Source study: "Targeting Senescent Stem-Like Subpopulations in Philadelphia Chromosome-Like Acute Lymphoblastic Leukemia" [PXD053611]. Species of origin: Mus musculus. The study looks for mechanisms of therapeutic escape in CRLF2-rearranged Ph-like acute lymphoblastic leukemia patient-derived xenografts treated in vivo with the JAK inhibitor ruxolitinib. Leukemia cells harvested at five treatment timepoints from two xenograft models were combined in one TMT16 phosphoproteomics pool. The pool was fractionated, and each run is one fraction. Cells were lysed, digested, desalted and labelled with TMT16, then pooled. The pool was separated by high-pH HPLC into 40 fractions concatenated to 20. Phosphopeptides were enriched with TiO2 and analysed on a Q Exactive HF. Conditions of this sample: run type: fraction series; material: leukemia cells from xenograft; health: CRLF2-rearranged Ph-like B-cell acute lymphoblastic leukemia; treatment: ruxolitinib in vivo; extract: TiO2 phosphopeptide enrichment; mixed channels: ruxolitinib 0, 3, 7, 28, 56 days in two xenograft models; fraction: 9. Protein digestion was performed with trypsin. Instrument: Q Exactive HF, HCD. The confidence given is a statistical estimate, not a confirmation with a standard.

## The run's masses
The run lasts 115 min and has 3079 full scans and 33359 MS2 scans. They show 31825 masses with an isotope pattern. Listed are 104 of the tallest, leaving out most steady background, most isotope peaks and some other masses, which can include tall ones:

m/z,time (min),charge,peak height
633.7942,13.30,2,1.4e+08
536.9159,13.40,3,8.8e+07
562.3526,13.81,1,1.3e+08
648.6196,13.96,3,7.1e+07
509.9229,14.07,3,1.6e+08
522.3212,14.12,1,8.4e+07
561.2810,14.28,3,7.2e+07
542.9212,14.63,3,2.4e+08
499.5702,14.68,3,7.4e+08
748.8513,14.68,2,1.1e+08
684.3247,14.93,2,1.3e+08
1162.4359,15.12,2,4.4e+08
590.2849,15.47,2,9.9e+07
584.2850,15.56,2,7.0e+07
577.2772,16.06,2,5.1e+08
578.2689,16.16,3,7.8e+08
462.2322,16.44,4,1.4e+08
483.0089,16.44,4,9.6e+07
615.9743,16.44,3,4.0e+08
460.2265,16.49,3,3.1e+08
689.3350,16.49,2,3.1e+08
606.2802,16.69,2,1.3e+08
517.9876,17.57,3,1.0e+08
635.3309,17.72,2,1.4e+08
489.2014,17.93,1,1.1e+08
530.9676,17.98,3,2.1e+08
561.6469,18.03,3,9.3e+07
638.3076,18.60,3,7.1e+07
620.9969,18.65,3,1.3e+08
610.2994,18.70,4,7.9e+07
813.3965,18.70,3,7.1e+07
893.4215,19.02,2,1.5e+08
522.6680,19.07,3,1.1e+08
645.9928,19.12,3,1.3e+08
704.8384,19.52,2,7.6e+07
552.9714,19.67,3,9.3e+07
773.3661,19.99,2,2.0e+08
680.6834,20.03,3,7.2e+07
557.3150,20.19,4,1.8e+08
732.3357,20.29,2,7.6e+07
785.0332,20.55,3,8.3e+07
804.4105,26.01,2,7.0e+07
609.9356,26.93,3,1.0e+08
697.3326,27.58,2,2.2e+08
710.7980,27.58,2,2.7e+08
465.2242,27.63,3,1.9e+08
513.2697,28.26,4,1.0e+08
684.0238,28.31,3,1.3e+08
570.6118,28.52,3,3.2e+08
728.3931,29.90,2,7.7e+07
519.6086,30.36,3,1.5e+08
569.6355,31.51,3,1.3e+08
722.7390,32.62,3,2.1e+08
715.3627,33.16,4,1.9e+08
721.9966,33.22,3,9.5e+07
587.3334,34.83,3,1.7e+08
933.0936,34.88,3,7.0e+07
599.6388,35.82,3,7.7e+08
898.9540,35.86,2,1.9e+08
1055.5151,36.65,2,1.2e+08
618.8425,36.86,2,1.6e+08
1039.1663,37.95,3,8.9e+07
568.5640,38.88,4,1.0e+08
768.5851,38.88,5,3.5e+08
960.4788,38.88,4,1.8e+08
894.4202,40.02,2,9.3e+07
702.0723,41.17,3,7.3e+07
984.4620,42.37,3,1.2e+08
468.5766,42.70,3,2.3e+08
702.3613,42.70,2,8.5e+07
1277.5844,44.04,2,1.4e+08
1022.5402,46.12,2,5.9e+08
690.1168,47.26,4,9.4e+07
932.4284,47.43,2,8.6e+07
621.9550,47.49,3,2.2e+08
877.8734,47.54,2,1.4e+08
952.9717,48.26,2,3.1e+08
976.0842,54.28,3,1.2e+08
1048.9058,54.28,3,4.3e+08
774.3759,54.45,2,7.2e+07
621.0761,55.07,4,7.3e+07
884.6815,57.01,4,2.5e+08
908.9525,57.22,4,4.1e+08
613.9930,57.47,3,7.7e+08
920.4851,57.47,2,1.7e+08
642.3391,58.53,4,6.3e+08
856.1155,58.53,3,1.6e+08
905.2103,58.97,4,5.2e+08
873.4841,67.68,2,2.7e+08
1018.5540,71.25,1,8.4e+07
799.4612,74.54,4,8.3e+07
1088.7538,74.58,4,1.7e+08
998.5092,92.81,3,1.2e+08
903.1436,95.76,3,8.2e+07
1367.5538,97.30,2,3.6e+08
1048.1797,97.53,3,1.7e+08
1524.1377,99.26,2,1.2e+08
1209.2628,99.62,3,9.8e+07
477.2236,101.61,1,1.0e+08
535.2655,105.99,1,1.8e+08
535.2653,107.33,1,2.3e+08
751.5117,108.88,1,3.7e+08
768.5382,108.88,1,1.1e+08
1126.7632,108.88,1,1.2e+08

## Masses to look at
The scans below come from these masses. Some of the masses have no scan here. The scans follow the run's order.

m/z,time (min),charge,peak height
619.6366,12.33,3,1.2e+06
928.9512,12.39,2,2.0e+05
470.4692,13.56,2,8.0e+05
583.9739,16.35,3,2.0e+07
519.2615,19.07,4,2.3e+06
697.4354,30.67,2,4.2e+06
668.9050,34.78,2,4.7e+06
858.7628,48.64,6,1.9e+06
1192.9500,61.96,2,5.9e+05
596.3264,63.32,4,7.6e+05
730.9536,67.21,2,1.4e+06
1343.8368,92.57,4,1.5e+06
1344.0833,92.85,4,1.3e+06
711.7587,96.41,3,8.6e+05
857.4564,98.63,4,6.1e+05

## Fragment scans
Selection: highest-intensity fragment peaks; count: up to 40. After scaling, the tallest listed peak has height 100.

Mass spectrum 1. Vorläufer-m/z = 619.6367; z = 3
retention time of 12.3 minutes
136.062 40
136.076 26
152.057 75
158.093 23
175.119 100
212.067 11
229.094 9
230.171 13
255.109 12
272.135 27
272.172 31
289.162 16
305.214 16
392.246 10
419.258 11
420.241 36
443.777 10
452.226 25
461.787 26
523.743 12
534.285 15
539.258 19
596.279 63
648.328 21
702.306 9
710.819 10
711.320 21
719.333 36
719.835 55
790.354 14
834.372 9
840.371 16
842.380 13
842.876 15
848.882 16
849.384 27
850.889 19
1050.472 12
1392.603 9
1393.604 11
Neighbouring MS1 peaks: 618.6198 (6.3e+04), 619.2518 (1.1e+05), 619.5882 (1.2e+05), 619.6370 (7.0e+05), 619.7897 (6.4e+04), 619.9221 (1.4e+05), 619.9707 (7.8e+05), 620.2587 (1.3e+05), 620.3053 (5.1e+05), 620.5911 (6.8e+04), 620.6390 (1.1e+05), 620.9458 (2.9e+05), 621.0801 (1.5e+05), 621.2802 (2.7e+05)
Peptide matches:
1. [TMTpro]-DNNNSNNRGNYNR at M+1 | very likely, 85%
Fragment annotation:
136.062 40 [unknown]
136.076 26 [immonium Y]
152.057 75 [unknown]
158.093 23 [y1-NH3]
175.119 100 [y1]
212.067 11 [unknown]
229.094 9 [unknown]
230.171 13 [unknown]
255.109 12 [unknown]
272.135 27 [y2-NH3]
272.172 31 [unknown]
289.162 16 [y2]
305.214 16 [cleaved tag]
392.246 10 [a1]
419.258 11 [unknown]
420.241 36 [b1]
443.777 10 [unknown]
452.226 25 [y3]
461.787 26 [unknown]
523.743 12 [unknown]
534.285 15 [b2]
539.258 19 [unknown]
596.279 63 [unknown]
648.328 21 [b3]
702.306 9 [unknown]
710.819 10 [unknown]
711.320 21 [unknown]
719.333 36 [unknown]
719.835 55 [unknown]
790.354 14 [unknown]
834.372 9 [unknown]
840.371 16 [unknown]
842.380 13 [unknown]
842.876 15 [unknown]
848.882 16 [unknown]
849.384 27 [unknown]
850.889 19 [unknown]
1050.472 12 [unknown]
1392.603 9 [unknown]
1393.604 11 [unknown]

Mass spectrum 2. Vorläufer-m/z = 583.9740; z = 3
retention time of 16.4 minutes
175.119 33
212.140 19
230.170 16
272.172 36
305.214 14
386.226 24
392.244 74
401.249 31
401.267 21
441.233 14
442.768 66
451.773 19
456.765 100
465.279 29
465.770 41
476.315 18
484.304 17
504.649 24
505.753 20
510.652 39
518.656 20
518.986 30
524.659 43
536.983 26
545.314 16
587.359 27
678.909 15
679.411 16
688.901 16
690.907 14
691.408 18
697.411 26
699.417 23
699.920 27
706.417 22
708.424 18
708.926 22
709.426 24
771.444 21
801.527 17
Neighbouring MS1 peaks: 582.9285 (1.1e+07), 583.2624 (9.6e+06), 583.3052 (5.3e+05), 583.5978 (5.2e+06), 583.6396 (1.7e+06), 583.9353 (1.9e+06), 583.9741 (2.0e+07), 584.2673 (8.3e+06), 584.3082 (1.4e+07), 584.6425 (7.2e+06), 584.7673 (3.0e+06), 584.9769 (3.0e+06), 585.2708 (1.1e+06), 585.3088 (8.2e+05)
Peptide matches:
1. [TMTpro]-GRS[Phospho]PS[Phospho]PK[TMTpro]PR | very likely, 90%
Fragment annotation:
175.119 33 [y1]
212.140 19 [unknown]
230.170 16 [unknown]
272.172 36 [y2]
305.214 14 [cleaved tag]
386.226 24 [unknown]
392.244 74 [unknown]
401.249 31 [unknown]
401.267 21 [y4²⁺]
441.233 14 [unknown]
442.768 66 [unknown]
451.773 19 [unknown]
456.765 100 [unknown]
465.279 29 [unknown]
465.770 41 [unknown]
476.315 18 [unknown]
484.304 17 [y6-H3PO4²⁺]
504.649 24 [unknown]
505.753 20 [unknown]
510.652 39 [unknown]
518.656 20 [unknown]
518.986 30 [unknown]
524.659 43 [unknown]
536.983 26 [unknown]
545.314 16 [unknown]
587.359 27 [b3-H3PO4]
678.909 15 [unknown]
679.411 16 [unknown]
688.901 16 [unknown]
690.907 14 [unknown]
691.408 18 [unknown]
697.411 26 [unknown]
699.417 23 [unknown]
699.920 27 [unknown]
706.417 22 [unknown]
708.424 18 [unknown]
708.926 22 [unknown]
709.426 24 [unknown]
771.444 21 [unknown]
801.527 17 [y4]

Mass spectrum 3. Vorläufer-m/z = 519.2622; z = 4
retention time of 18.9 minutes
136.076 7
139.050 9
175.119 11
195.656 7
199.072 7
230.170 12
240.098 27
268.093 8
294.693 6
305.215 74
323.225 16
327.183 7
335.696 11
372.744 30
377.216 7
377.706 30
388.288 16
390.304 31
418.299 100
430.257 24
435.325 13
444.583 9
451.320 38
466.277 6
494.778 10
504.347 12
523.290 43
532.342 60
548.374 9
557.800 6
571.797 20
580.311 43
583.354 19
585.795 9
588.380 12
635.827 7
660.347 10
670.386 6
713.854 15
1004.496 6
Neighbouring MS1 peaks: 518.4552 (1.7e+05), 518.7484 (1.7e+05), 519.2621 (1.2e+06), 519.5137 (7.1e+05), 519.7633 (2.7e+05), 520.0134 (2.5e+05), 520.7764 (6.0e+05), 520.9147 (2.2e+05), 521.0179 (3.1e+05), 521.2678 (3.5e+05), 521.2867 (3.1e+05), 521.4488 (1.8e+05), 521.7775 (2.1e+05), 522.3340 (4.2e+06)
Peptide matches:
1. [TMTpro]-LNSS[Phospho]ENGEDRHK[TMTpro] | toss-up, 60%
2. [TMTpro]-LNS[Phospho]SENGEDRHK[TMTpro] | toss-up, 40%
The site of the modification is ambiguous.
Fragment annotation (top candidate):
136.076 7 [unknown]
139.050 9 [unknown]
175.119 11 [unknown]
195.656 7 [unknown]
199.072 7 [unknown]
230.170 12 [unknown]
240.098 27 [unknown]
268.093 8 [unknown]
294.693 6 [y2²⁺]
305.215 74 [cleaved tag]
323.225 16 [unknown]
327.183 7 [unknown]
335.696 11 [unknown]
372.744 30 [y3²⁺]
377.216 7 [unknown]
377.706 30 [unknown]
388.288 16 [unknown]
390.304 31 [a1]
418.299 100 [b1]
430.257 24 [y4²⁺]
435.325 13 [unknown]
444.583 9 [unknown]
451.320 38 [y1]
466.277 6 [unknown]
494.778 10 [y5²⁺]
504.347 12 [a2]
523.290 43 [y6²⁺]
532.342 60 [b2]
548.374 9 [unknown]
557.800 6 [unknown]
571.797 20 [y7-NH3²⁺]
580.311 43 [y7²⁺]
583.354 19 [unknown]
585.795 9 [unknown]
588.380 12 [y2]
635.827 7 [y8-H2O²⁺]
660.347 10 [unknown]
670.386 6 [unknown]
713.854 15 [unknown]
1004.496 6 [unknown]

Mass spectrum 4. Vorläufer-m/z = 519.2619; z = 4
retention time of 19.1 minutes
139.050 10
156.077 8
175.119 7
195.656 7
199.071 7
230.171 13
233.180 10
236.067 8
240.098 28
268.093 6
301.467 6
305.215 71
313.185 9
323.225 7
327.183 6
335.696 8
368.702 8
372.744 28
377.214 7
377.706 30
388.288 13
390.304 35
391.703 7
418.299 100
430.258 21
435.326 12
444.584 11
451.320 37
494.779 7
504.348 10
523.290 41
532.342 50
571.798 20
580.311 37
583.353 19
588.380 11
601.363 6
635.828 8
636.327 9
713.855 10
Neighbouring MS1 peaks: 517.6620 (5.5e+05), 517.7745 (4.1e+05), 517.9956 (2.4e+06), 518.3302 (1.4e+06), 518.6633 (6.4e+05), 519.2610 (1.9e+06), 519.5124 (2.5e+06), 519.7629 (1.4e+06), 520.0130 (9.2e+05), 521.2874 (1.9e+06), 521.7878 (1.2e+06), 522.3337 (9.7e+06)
Peptide matches:
1. [TMTpro]-LNS[Phospho]SENGEDRHK[TMTpro] | likely, 65%
2. [TMTpro]-LNSS[Phospho]ENGEDRHK[TMTpro] | long shot, 35%
The site of the modification is ambiguous.
Fragment annotation (top candidate):
139.050 10 [unknown]
156.077 8 [unknown]
175.119 7 [unknown]
195.656 7 [unknown]
199.071 7 [unknown]
230.171 13 [unknown]
233.180 10 [unknown]
236.067 8 [unknown]
240.098 28 [unknown]
268.093 6 [unknown]
301.467 6 [unknown]
305.215 71 [cleaved tag]
313.185 9 [unknown]
323.225 7 [unknown]
327.183 6 [unknown]
335.696 8 [unknown]
368.702 8 [unknown]
372.744 28 [y3²⁺]
377.214 7 [unknown]
377.706 30 [unknown]
388.288 13 [unknown]
390.304 35 [a1]
391.703 7 [unknown]
418.299 100 [b1]
430.258 21 [y4²⁺]
435.326 12 [unknown]
444.584 11 [unknown]
451.320 37 [y1]
494.779 7 [y5²⁺]
504.348 10 [a2]
523.290 41 [y6²⁺]
532.342 50 [b2]
571.798 20 [y7-NH3²⁺]
580.311 37 [y7²⁺]
583.353 19 [unknown]
588.380 11 [y2]
601.363 6 [b3-H3PO4]
635.828 8 [y8-H2O²⁺]
636.327 9 [y8-H2O²⁺ iso1]
713.855 10 [unknown]

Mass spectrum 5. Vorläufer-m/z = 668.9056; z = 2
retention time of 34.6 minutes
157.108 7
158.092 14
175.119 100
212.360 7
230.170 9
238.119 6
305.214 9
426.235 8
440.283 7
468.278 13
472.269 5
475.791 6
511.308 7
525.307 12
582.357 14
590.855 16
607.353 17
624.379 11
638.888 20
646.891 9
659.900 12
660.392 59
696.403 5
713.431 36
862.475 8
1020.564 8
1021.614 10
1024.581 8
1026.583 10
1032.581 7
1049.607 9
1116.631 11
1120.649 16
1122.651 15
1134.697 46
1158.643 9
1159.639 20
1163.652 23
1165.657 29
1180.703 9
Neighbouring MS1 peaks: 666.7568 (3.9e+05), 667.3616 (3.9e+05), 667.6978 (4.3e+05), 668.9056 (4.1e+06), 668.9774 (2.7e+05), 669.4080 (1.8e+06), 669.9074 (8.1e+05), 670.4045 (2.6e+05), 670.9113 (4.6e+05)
Peptide matches:
1. [TMTpro]-YRPGTVALR | near certain, 98%
Fragment annotation:
157.108 7 [y1-H2O]
158.092 14 [y1-NH3]
175.119 100 [y1]
212.360 7 [unknown]
230.170 9 [unknown]
238.119 6 [unknown]
305.214 9 [cleaved tag]
426.235 8 [int(PGTVA)]
440.283 7 [a1]
468.278 13 [b1]
472.269 5 [unknown]
475.791 6 [unknown]
511.308 7 [unknown]
525.307 12 [b7²⁺]
582.357 14 [unknown]
590.855 16 [unknown]
607.353 17 [b2-NH3]
624.379 11 [b2]
638.888 20 [unknown]
646.891 9 [unknown]
659.900 12 [precursor-H2O²⁺]
660.392 59 [precursor-NH3²⁺]
696.403 5 [y7-NH3]
713.431 36 [y7]
862.475 8 [b5-NH3]
1020.564 8 [unknown]
1021.614 10 [a7]
1024.581 8 [unknown]
1026.583 10 [unknown]
1032.581 7 [b7-NH3]
1049.607 9 [b7]
1116.631 11 [unknown]
1120.649 16 [unknown]
1122.651 15 [unknown]
1134.697 46 [unknown]
1158.643 9 [unknown]
1159.639 20 [unknown]
1163.652 23 [unknown]
1165.657 29 [unknown]
1180.703 9 [unknown]

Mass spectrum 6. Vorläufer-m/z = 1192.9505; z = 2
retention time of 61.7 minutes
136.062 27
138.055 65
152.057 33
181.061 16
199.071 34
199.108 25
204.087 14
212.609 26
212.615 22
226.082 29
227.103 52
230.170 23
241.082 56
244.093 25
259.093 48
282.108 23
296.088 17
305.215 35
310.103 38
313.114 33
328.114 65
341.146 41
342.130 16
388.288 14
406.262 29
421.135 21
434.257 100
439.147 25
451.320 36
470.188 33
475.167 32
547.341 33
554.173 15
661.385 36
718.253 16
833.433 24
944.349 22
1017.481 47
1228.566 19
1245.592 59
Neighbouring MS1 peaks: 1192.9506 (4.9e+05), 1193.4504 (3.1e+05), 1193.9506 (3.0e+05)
Peptide matches:
1. [TMTpro]-ELNGDS[Phospho]DLDPENES[Phospho]EEE | near certain, 99%
Fragment annotation:
136.062 27 [unknown]
138.055 65 [unknown]
152.057 33 [unknown]
181.061 16 [unknown]
199.071 34 [unknown]
199.108 25 [unknown]
204.087 14 [unknown]
212.609 26 [unknown]
212.615 22 [unknown]
226.082 29 [unknown]
227.103 52 [unknown]
230.170 23 [unknown]
241.082 56 [unknown]
244.093 25 [unknown]
259.093 48 [y2-H2O]
282.108 23 [unknown]
296.088 17 [unknown]
305.215 35 [cleaved tag]
310.103 38 [unknown]
313.114 33 [unknown]
328.114 65 [unknown]
341.146 41 [int(PEN)]
342.130 16 [int(DPE)]
388.288 14 [unknown]
406.262 29 [a1]
421.135 21 [unknown]
434.257 100 [b1]
439.147 25 [unknown]
451.320 36 [unknown]
470.188 33 [int(PENE)]
475.167 32 [y4-H3PO4]
547.341 33 [b2]
554.173 15 [unknown]
661.385 36 [b3]
718.253 16 [y6-H3PO4]
833.433 24 [b5]
944.349 22 [y8-H3PO4]
1017.481 47 [b7-H3PO4]
1228.566 19 [unknown]
1245.592 59 [b9-H3PO4]

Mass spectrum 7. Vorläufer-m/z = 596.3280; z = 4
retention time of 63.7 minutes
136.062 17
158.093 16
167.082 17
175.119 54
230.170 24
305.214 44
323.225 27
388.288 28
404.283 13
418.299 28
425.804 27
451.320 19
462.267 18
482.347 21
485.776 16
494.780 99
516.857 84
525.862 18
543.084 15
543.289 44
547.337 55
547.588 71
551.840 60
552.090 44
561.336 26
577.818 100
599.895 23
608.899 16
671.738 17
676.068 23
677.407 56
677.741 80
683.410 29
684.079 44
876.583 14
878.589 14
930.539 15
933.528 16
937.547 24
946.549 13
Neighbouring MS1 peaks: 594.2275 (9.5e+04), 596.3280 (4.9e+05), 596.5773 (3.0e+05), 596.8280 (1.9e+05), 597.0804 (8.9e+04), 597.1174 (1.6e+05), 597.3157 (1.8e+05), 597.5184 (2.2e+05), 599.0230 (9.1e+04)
Peptide matches:
1. [TMTpro]-LK[TMTpro]LS[Phospho]PS[Phospho]PSSRVTVSR | toss-up, 60%
2. [TMTpro]-LK[TMTpro]LS[Phospho]PSPS[Phospho]SRVTVSR | long shot, 20%
3. [TMTpro]-LK[TMTpro]LS[Phospho]PSPSS[Phospho]RVTVSR | long shot, 15%
The site of the modification is ambiguous.
Fragment annotation (top candidate):
136.062 17 [unknown]
158.093 16 [y1-NH3]
167.082 17 [unknown]
175.119 54 [y1]
230.170 24 [unknown]
305.214 44 [cleaved tag]
323.225 27 [unknown]
388.288 28 [unknown]
404.283 13 [unknown]
418.299 28 [b1]
425.804 27 [b2²⁺]
451.320 19 [unknown]
462.267 18 [y4]
482.347 21 [b3²⁺]
485.776 16 [y9-H2O²⁺]
494.780 99 [y9²⁺]
516.857 84 [b4-H3PO4²⁺]
525.862 18 [unknown]
543.084 15 [unknown]
543.289 44 [unknown]
547.337 55 [unknown]
547.588 71 [unknown]
551.840 60 [unknown]
552.090 44 [unknown]
561.336 26 [y5]
577.818 100 [y11-H3PO4²⁺]
599.895 23 [unknown]
608.899 16 [unknown]
671.738 17 [unknown]
676.068 23 [unknown]
677.407 56 [unknown]
677.741 80 [unknown]
683.410 29 [unknown]
684.079 44 [unknown]
876.583 14 [unknown]
878.589 14 [unknown]
930.539 15 [unknown]
933.528 16 [unknown]
937.547 24 [unknown]
946.549 13 [unknown]

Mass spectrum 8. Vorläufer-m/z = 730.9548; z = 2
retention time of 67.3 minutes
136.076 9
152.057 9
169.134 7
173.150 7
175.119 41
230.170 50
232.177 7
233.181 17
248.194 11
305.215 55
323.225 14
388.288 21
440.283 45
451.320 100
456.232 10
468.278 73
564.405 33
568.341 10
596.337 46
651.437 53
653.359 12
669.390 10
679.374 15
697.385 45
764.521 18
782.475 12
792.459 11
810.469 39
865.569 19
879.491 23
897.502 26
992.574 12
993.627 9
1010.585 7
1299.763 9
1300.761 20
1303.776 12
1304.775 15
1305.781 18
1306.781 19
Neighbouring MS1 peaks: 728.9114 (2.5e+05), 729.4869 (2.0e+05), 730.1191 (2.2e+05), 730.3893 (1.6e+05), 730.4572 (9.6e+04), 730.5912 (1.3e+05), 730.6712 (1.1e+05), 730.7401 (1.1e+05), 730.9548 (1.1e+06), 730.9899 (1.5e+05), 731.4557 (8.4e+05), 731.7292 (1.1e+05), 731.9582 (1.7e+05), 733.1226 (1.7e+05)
Peptide matches:
1. [TMTpro]-YQTLSLK[TMTpro] | near certain, 99%
Fragment annotation:
136.076 9 [immonium Y]
152.057 9 [unknown]
169.134 7 [unknown]
173.150 7 [unknown]
175.119 41 [unknown]
230.170 50 [unknown]
232.177 7 [unknown]
233.181 17 [unknown]
248.194 11 [unknown]
305.215 55 [cleaved tag]
323.225 14 [unknown]
388.288 21 [unknown]
440.283 45 [a1]
451.320 100 [y1]
456.232 10 [unknown]
468.278 73 [b1]
564.405 33 [y2]
568.341 10 [a2]
596.337 46 [b2]
651.437 53 [y3]
653.359 12 [unknown]
669.390 10 [a3]
679.374 15 [b3-H2O]
697.385 45 [b3]
764.521 18 [y4]
782.475 12 [a4]
792.459 11 [b4-H2O]
810.469 39 [b4]
865.569 19 [y5]
879.491 23 [b5-H2O]
897.502 26 [b5]
992.574 12 [b6-H2O]
993.627 9 [y6]
1010.585 7 [b6]
1299.763 9 [unknown]
1300.761 20 [unknown]
1303.776 12 [unknown]
1304.775 15 [unknown]
1305.781 18 [unknown]
1306.781 19 [unknown]

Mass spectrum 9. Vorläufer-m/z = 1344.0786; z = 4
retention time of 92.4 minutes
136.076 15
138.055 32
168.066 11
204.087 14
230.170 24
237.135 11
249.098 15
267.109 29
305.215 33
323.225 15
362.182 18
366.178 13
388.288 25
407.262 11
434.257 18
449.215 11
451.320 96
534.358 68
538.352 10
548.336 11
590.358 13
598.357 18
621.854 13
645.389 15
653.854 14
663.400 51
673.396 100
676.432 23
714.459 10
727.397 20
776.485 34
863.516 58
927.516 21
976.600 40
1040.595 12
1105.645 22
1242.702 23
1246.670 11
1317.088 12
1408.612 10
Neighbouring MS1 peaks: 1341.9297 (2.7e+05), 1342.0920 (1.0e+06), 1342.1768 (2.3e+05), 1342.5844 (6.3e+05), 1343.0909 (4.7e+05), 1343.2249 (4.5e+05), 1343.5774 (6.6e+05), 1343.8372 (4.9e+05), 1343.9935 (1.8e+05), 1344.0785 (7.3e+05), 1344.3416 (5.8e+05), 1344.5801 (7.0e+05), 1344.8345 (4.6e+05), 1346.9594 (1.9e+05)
Peptide matches:
1. [TMTpro]-ERT[Phospho]PESEEENVEWETNRDDS[Phospho]DNGDINYDYVHELSLEM[Oxidation]K[TMTpro] at M+2 | long shot, 20%
2. [TMTpro]-ERT[Phospho]PES[Phospho]EEENVEWETNRDDSDNGDINYDYVHELSLEM[Oxidation]K[TMTpro] at M+2 | long shot, 15%
3. [TMTpro]-ERT[Phospho]PESEEENVEWET[Phospho]NRDDSDNGDINYDYVHELSLEM[Oxidation]K[TMTpro] at M+2 | long shot, 10%
The site of the modification is ambiguous.
Fragment annotation (top candidate):
136.076 15 [immonium Y]
138.055 32 [unknown]
168.066 11 [unknown]
204.087 14 [unknown]
230.170 24 [unknown]
237.135 11 [unknown]
249.098 15 [unknown]
267.109 29 [unknown]
305.215 33 [cleaved tag]
323.225 15 [unknown]
362.182 18 [unknown]
366.178 13 [int(VHE)]
388.288 25 [unknown]
407.262 11 [unknown]
434.257 18 [b1]
449.215 11 [unknown]
451.320 96 [y1]
534.358 68 [y2-CH4SO]
538.352 10 [unknown]
548.336 11 [unknown]
590.358 13 [b2]
598.357 18 [y2]
621.854 13 [y8-CH4SO²⁺]
645.389 15 [unknown]
653.854 14 [y8²⁺]
663.400 51 [y3-CH4SO]
673.396 100 [b3-H3PO4]
676.432 23 [unknown]
714.459 10 [unknown]
727.397 20 [y3]
776.485 34 [y4-CH4SO]
863.516 58 [y5-CH4SO]
927.516 21 [y5]
976.600 40 [y6-CH4SO]
1040.595 12 [y6]
1105.645 22 [y7-CH4SO]
1242.702 23 [y8-CH4SO]
1246.670 11 [unknown]
1317.088 12 [unknown]
1408.612 10 [unknown]

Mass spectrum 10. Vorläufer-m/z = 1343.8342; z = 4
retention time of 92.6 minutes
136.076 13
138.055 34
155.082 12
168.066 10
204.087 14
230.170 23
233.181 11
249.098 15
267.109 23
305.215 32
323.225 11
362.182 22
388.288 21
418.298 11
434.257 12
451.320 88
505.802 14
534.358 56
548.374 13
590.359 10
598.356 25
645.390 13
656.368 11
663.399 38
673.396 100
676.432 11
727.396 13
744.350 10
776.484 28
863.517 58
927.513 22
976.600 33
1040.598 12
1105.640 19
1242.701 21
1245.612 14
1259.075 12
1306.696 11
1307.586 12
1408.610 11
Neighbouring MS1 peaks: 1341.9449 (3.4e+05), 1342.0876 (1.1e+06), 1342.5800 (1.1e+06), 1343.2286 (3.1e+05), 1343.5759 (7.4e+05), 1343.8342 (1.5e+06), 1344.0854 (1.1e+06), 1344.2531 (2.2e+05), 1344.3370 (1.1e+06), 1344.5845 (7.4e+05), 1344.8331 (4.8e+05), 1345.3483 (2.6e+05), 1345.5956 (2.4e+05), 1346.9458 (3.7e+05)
Peptide matches:
1. [TMTpro]-ERT[Phospho]PESEEENVEWETNRDDS[Phospho]DNGDINYDYVHELSLEM[Oxidation]K[TMTpro] at M+1 | toss-up, 45%
2. [TMTpro]-ERT[Phospho]PESEEENVEWETNRDDSDNGDINY[Phospho]DYVHELSLEM[Oxidation]K[TMTpro] at M+1 | long shot, 10%
3. [TMTpro]-ERT[Phospho]PESEEENVEWETNRDDSDNGDINYDY[Phospho]VHELSLEM[Oxidation]K[TMTpro] at M+1 | long shot, 10%
4. [TMTpro]-ERTPES[Phospho]EEENVEWETNRDDS[Phospho]DNGDINYDYVHELSLEM[Oxidation]K[TMTpro] at M+1 | long shot, 5%
The site of the modification is ambiguous.
Fragment annotation (top candidate):
136.076 13 [immonium Y]
138.055 34 [unknown]
155.082 12 [unknown]
168.066 10 [unknown]
204.087 14 [unknown]
230.170 23 [unknown]
233.181 11 [unknown]
249.098 15 [unknown]
267.109 23 [unknown]
305.215 32 [cleaved tag]
323.225 11 [unknown]
362.182 22 [unknown]
388.288 21 [unknown]
418.298 11 [unknown]
434.257 12 [b1]
451.320 88 [y1]
505.802 14 [unknown]
534.358 56 [y2-CH4SO]
548.374 13 [unknown]
590.359 10 [b2]
598.356 25 [y2]
645.390 13 [unknown]
656.368 11 [unknown]
663.399 38 [y3-CH4SO]
673.396 100 [b3-H3PO4]
676.432 11 [unknown]
727.396 13 [y3]
744.350 10 [b10-H3PO4²⁺]
776.484 28 [y4-CH4SO]
863.517 58 [y5-CH4SO]
927.513 22 [y5]
976.600 33 [y6-CH4SO]
1040.598 12 [y6]
1105.640 19 [y7-CH4SO]
1242.701 21 [y8-CH4SO]
1245.612 14 [unknown]
1259.075 12 [b18-H3PO4²⁺]
1306.696 11 [y8]
1307.586 12 [unknown]
1408.610 11 [unknown]

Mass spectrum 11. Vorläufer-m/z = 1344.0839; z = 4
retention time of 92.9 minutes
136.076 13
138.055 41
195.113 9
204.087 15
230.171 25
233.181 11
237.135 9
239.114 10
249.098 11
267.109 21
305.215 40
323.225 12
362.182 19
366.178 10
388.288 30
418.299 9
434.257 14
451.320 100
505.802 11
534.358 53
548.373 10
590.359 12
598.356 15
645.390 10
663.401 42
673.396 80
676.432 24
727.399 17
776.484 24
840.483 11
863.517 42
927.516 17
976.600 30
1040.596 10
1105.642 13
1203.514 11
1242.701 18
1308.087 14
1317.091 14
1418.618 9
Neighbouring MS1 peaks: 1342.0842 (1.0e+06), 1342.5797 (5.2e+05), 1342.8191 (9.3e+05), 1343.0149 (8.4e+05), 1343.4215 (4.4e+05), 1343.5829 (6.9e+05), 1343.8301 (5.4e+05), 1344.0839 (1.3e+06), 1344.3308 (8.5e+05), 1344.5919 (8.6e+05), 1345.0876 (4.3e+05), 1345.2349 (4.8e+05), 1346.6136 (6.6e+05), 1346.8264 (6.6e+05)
Peptide matches:
1. [TMTpro]-ERT[Phospho]PESEEENVEWETNRDDS[Phospho]DNGDINYDYVHELSLEM[Oxidation]K[TMTpro] at M+2 | long shot, 30%
2. [TMTpro]-ERT[Phospho]PES[Phospho]EEENVEWETNRDDSDNGDINYDYVHELSLEM[Oxidation]K[TMTpro] at M+2 | long shot, 15%
3. [TMTpro]-ERT[Phospho]PESEEENVEWET[Phospho]NRDDSDNGDINYDYVHELSLEM[Oxidation]K[TMTpro] at M+2 | long shot, 15%
4. [TMTpro]-ERT[Phospho]PESEEENVEWETNRDDSDNGDINYDY[Phospho]VHELSLEM[Oxidation]K[TMTpro] at M+2 | long shot, 5%
The site of the modification is ambiguous.
Fragment annotation (top candidate):
136.076 13 [immonium Y]
138.055 41 [unknown]
195.113 9 [unknown]
204.087 15 [unknown]
230.171 25 [unknown]
233.181 11 [unknown]
237.135 9 [unknown]
239.114 10 [unknown]
249.098 11 [unknown]
267.109 21 [unknown]
305.215 40 [cleaved tag]
323.225 12 [unknown]
362.182 19 [unknown]
366.178 10 [int(VHE)]
388.288 30 [unknown]
418.299 9 [unknown]
434.257 14 [b1]
451.320 100 [y1]
505.802 11 [unknown]
534.358 53 [y2-CH4SO]
548.373 10 [unknown]
590.359 12 [b2]
598.356 15 [y2]
645.390 10 [unknown]
663.401 42 [y3-CH4SO]
673.396 80 [b3-H3PO4]
676.432 24 [unknown]
727.399 17 [y3]
776.484 24 [y4-CH4SO]
840.483 11 [y4]
863.517 42 [y5-CH4SO]
927.516 17 [y5]
976.600 30 [y6-CH4SO]
1040.596 10 [y6]
1105.642 13 [y7-CH4SO]
1203.514 11 [unknown]
1242.701 18 [y8-CH4SO]
1308.087 14 [unknown]
1317.091 14 [unknown]
1418.618 9 [unknown]

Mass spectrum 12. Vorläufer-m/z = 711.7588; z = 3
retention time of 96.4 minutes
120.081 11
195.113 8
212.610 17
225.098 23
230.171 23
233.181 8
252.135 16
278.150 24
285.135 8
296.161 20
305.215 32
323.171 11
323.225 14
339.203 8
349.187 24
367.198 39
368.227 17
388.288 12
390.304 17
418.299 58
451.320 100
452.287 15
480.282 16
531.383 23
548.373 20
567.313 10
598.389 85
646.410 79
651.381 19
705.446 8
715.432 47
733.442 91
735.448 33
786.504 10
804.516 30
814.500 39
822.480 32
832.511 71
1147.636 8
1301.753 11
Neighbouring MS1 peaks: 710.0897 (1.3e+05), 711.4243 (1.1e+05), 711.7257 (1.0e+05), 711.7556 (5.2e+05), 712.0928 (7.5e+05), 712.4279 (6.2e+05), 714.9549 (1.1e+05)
Peptide matches:
1. [TMTpro]-LLDSVPPTAISHFK[TMTpro] | near certain, 99%
Fragment annotation:
120.081 11 [immonium F]
195.113 8 [int(PP)]
212.610 17 [unknown]
225.098 23 [int(SH)]
230.171 23 [unknown]
233.181 8 [unknown]
252.135 16 [unknown]
278.150 24 [int(PPT-H2O)]
285.135 8 [int(HF)]
296.161 20 [int(PPT)]
305.215 32 [cleaved tag]
323.171 11 [unknown]
323.225 14 [unknown]
339.203 8 [unknown]
349.187 24 [unknown]
367.198 39 [int(PPTA)]
368.227 17 [y3²⁺]
388.288 12 [unknown]
390.304 17 [a1]
418.299 58 [b1]
451.320 100 [y1]
452.287 15 [unknown]
480.282 16 [int(PPTAI)]
531.383 23 [b2]
548.373 20 [unknown]
567.313 10 [int(PPTAIS)]
598.389 85 [y2]
646.410 79 [b3]
651.381 19 [y9²⁺]
705.446 8 [a4]
715.432 47 [b4-H2O]
733.442 91 [b4]
735.448 33 [y3]
786.504 10 [unknown]
804.516 30 [a5]
814.500 39 [b5-H2O]
822.480 32 [y4]
832.511 71 [b5]
1147.636 8 [unknown]
1301.753 11 [y9]

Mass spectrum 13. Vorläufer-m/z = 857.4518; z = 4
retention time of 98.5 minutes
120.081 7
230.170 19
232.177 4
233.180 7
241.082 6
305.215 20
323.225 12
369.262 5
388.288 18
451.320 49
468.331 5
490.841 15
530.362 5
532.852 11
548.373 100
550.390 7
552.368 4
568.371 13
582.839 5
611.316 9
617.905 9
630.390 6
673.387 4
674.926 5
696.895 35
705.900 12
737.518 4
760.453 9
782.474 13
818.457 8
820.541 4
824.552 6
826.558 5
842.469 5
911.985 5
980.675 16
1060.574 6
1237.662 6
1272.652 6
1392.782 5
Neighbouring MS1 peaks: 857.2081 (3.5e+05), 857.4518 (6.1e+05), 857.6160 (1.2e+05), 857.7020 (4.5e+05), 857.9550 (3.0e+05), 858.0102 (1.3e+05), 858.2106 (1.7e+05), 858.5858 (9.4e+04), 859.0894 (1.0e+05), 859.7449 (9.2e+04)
Peptide matches:
1. [+304.2071]-K[+304.2071]VVVQEGLC[+58.0055]VLVPC[+58.0055]NFS[+79.9663]Y[+79.9663]LK[+304.2071] | long shot, 25%
2. [+304.2071]-IT[+79.9663]RQEFESIYSK[+304.2071]FFPDSDPK[+304.2071] | long shot, 20%
The evidence is split between these peptides.
Fragment annotation (top candidate):
120.081 7 [immonium F]
230.170 19 [unknown]
232.177 4 [unknown]
233.180 7 [unknown]
241.082 6 [unknown]
305.215 20 [cleaved tag]
323.225 12 [unknown]
369.262 5 [b1²⁺]
388.288 18 [unknown]
451.320 49 [y1]
468.331 5 [b3²⁺]
490.841 15 [unknown]
530.362 5 [unknown]
532.852 11 [unknown]
548.373 100 [unknown]
550.390 7 [unknown]
552.368 4 [unknown]
568.371 13 [unknown]
582.839 5 [unknown]
611.316 9 [unknown]
617.905 9 [unknown]
630.390 6 [unknown]
673.387 4 [unknown]
674.926 5 [b7²⁺]
696.895 35 [unknown]
705.900 12 [unknown]
737.518 4 [b1]
760.453 9 [unknown]
782.474 13 [unknown]
818.457 8 [unknown]
820.541 4 [unknown]
824.552 6 [unknown]
826.558 5 [unknown]
842.469 5 [unknown]
911.985 5 [unknown]
980.675 16 [unknown]
1060.574 6 [unknown]
1237.662 6 [unknown]
1272.652 6 [unknown]
1392.782 5 [unknown]

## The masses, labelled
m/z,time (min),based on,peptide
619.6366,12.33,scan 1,[TMTpro]-DNNNSNNRGNYNR at M+1
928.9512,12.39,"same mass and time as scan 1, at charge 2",[TMTpro]-DNNNSNNRGNYNR at M+1
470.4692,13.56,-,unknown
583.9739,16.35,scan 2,[TMTpro]-GRS[Phospho]PS[Phospho]PK[TMTpro]PR
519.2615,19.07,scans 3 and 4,[TMTpro]-LNS[Phospho]SENGEDRHK[TMTpro] (site uncertain)
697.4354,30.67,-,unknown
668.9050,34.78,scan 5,[TMTpro]-YRPGTVALR
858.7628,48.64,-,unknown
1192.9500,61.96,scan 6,[TMTpro]-ELNGDS[Phospho]DLDPENES[Phospho]EEE
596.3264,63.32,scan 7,[TMTpro]-LK[TMTpro]LS[Phospho]PS[Phospho]PSSRVTVSR (site uncertain)
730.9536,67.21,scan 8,[TMTpro]-YQTLSLK[TMTpro]
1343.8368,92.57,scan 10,[TMTpro]-ERT[Phospho]PESEEENVEWETNRDDS[Phospho]DNGDINYDYVHELSLEM[Oxidation]K[TMTpro] at M+1 (only a guess)
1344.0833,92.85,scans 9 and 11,[TMTpro]-ERT[Phospho]PESEEENVEWETNRDDS[Phospho]DNGDINYDYVHELSLEM[Oxidation]K[TMTpro] at M+2 (only a guess)
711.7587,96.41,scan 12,[TMTpro]-LLDSVPPTAISHFK[TMTpro]
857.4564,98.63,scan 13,[+304.2071]-K[+304.2071]VVVQEGLC[+58.0055]VLVPC[+58.0055]NFS[+79.9663]Y[+79.9663]LK[+304.2071] (only a guess)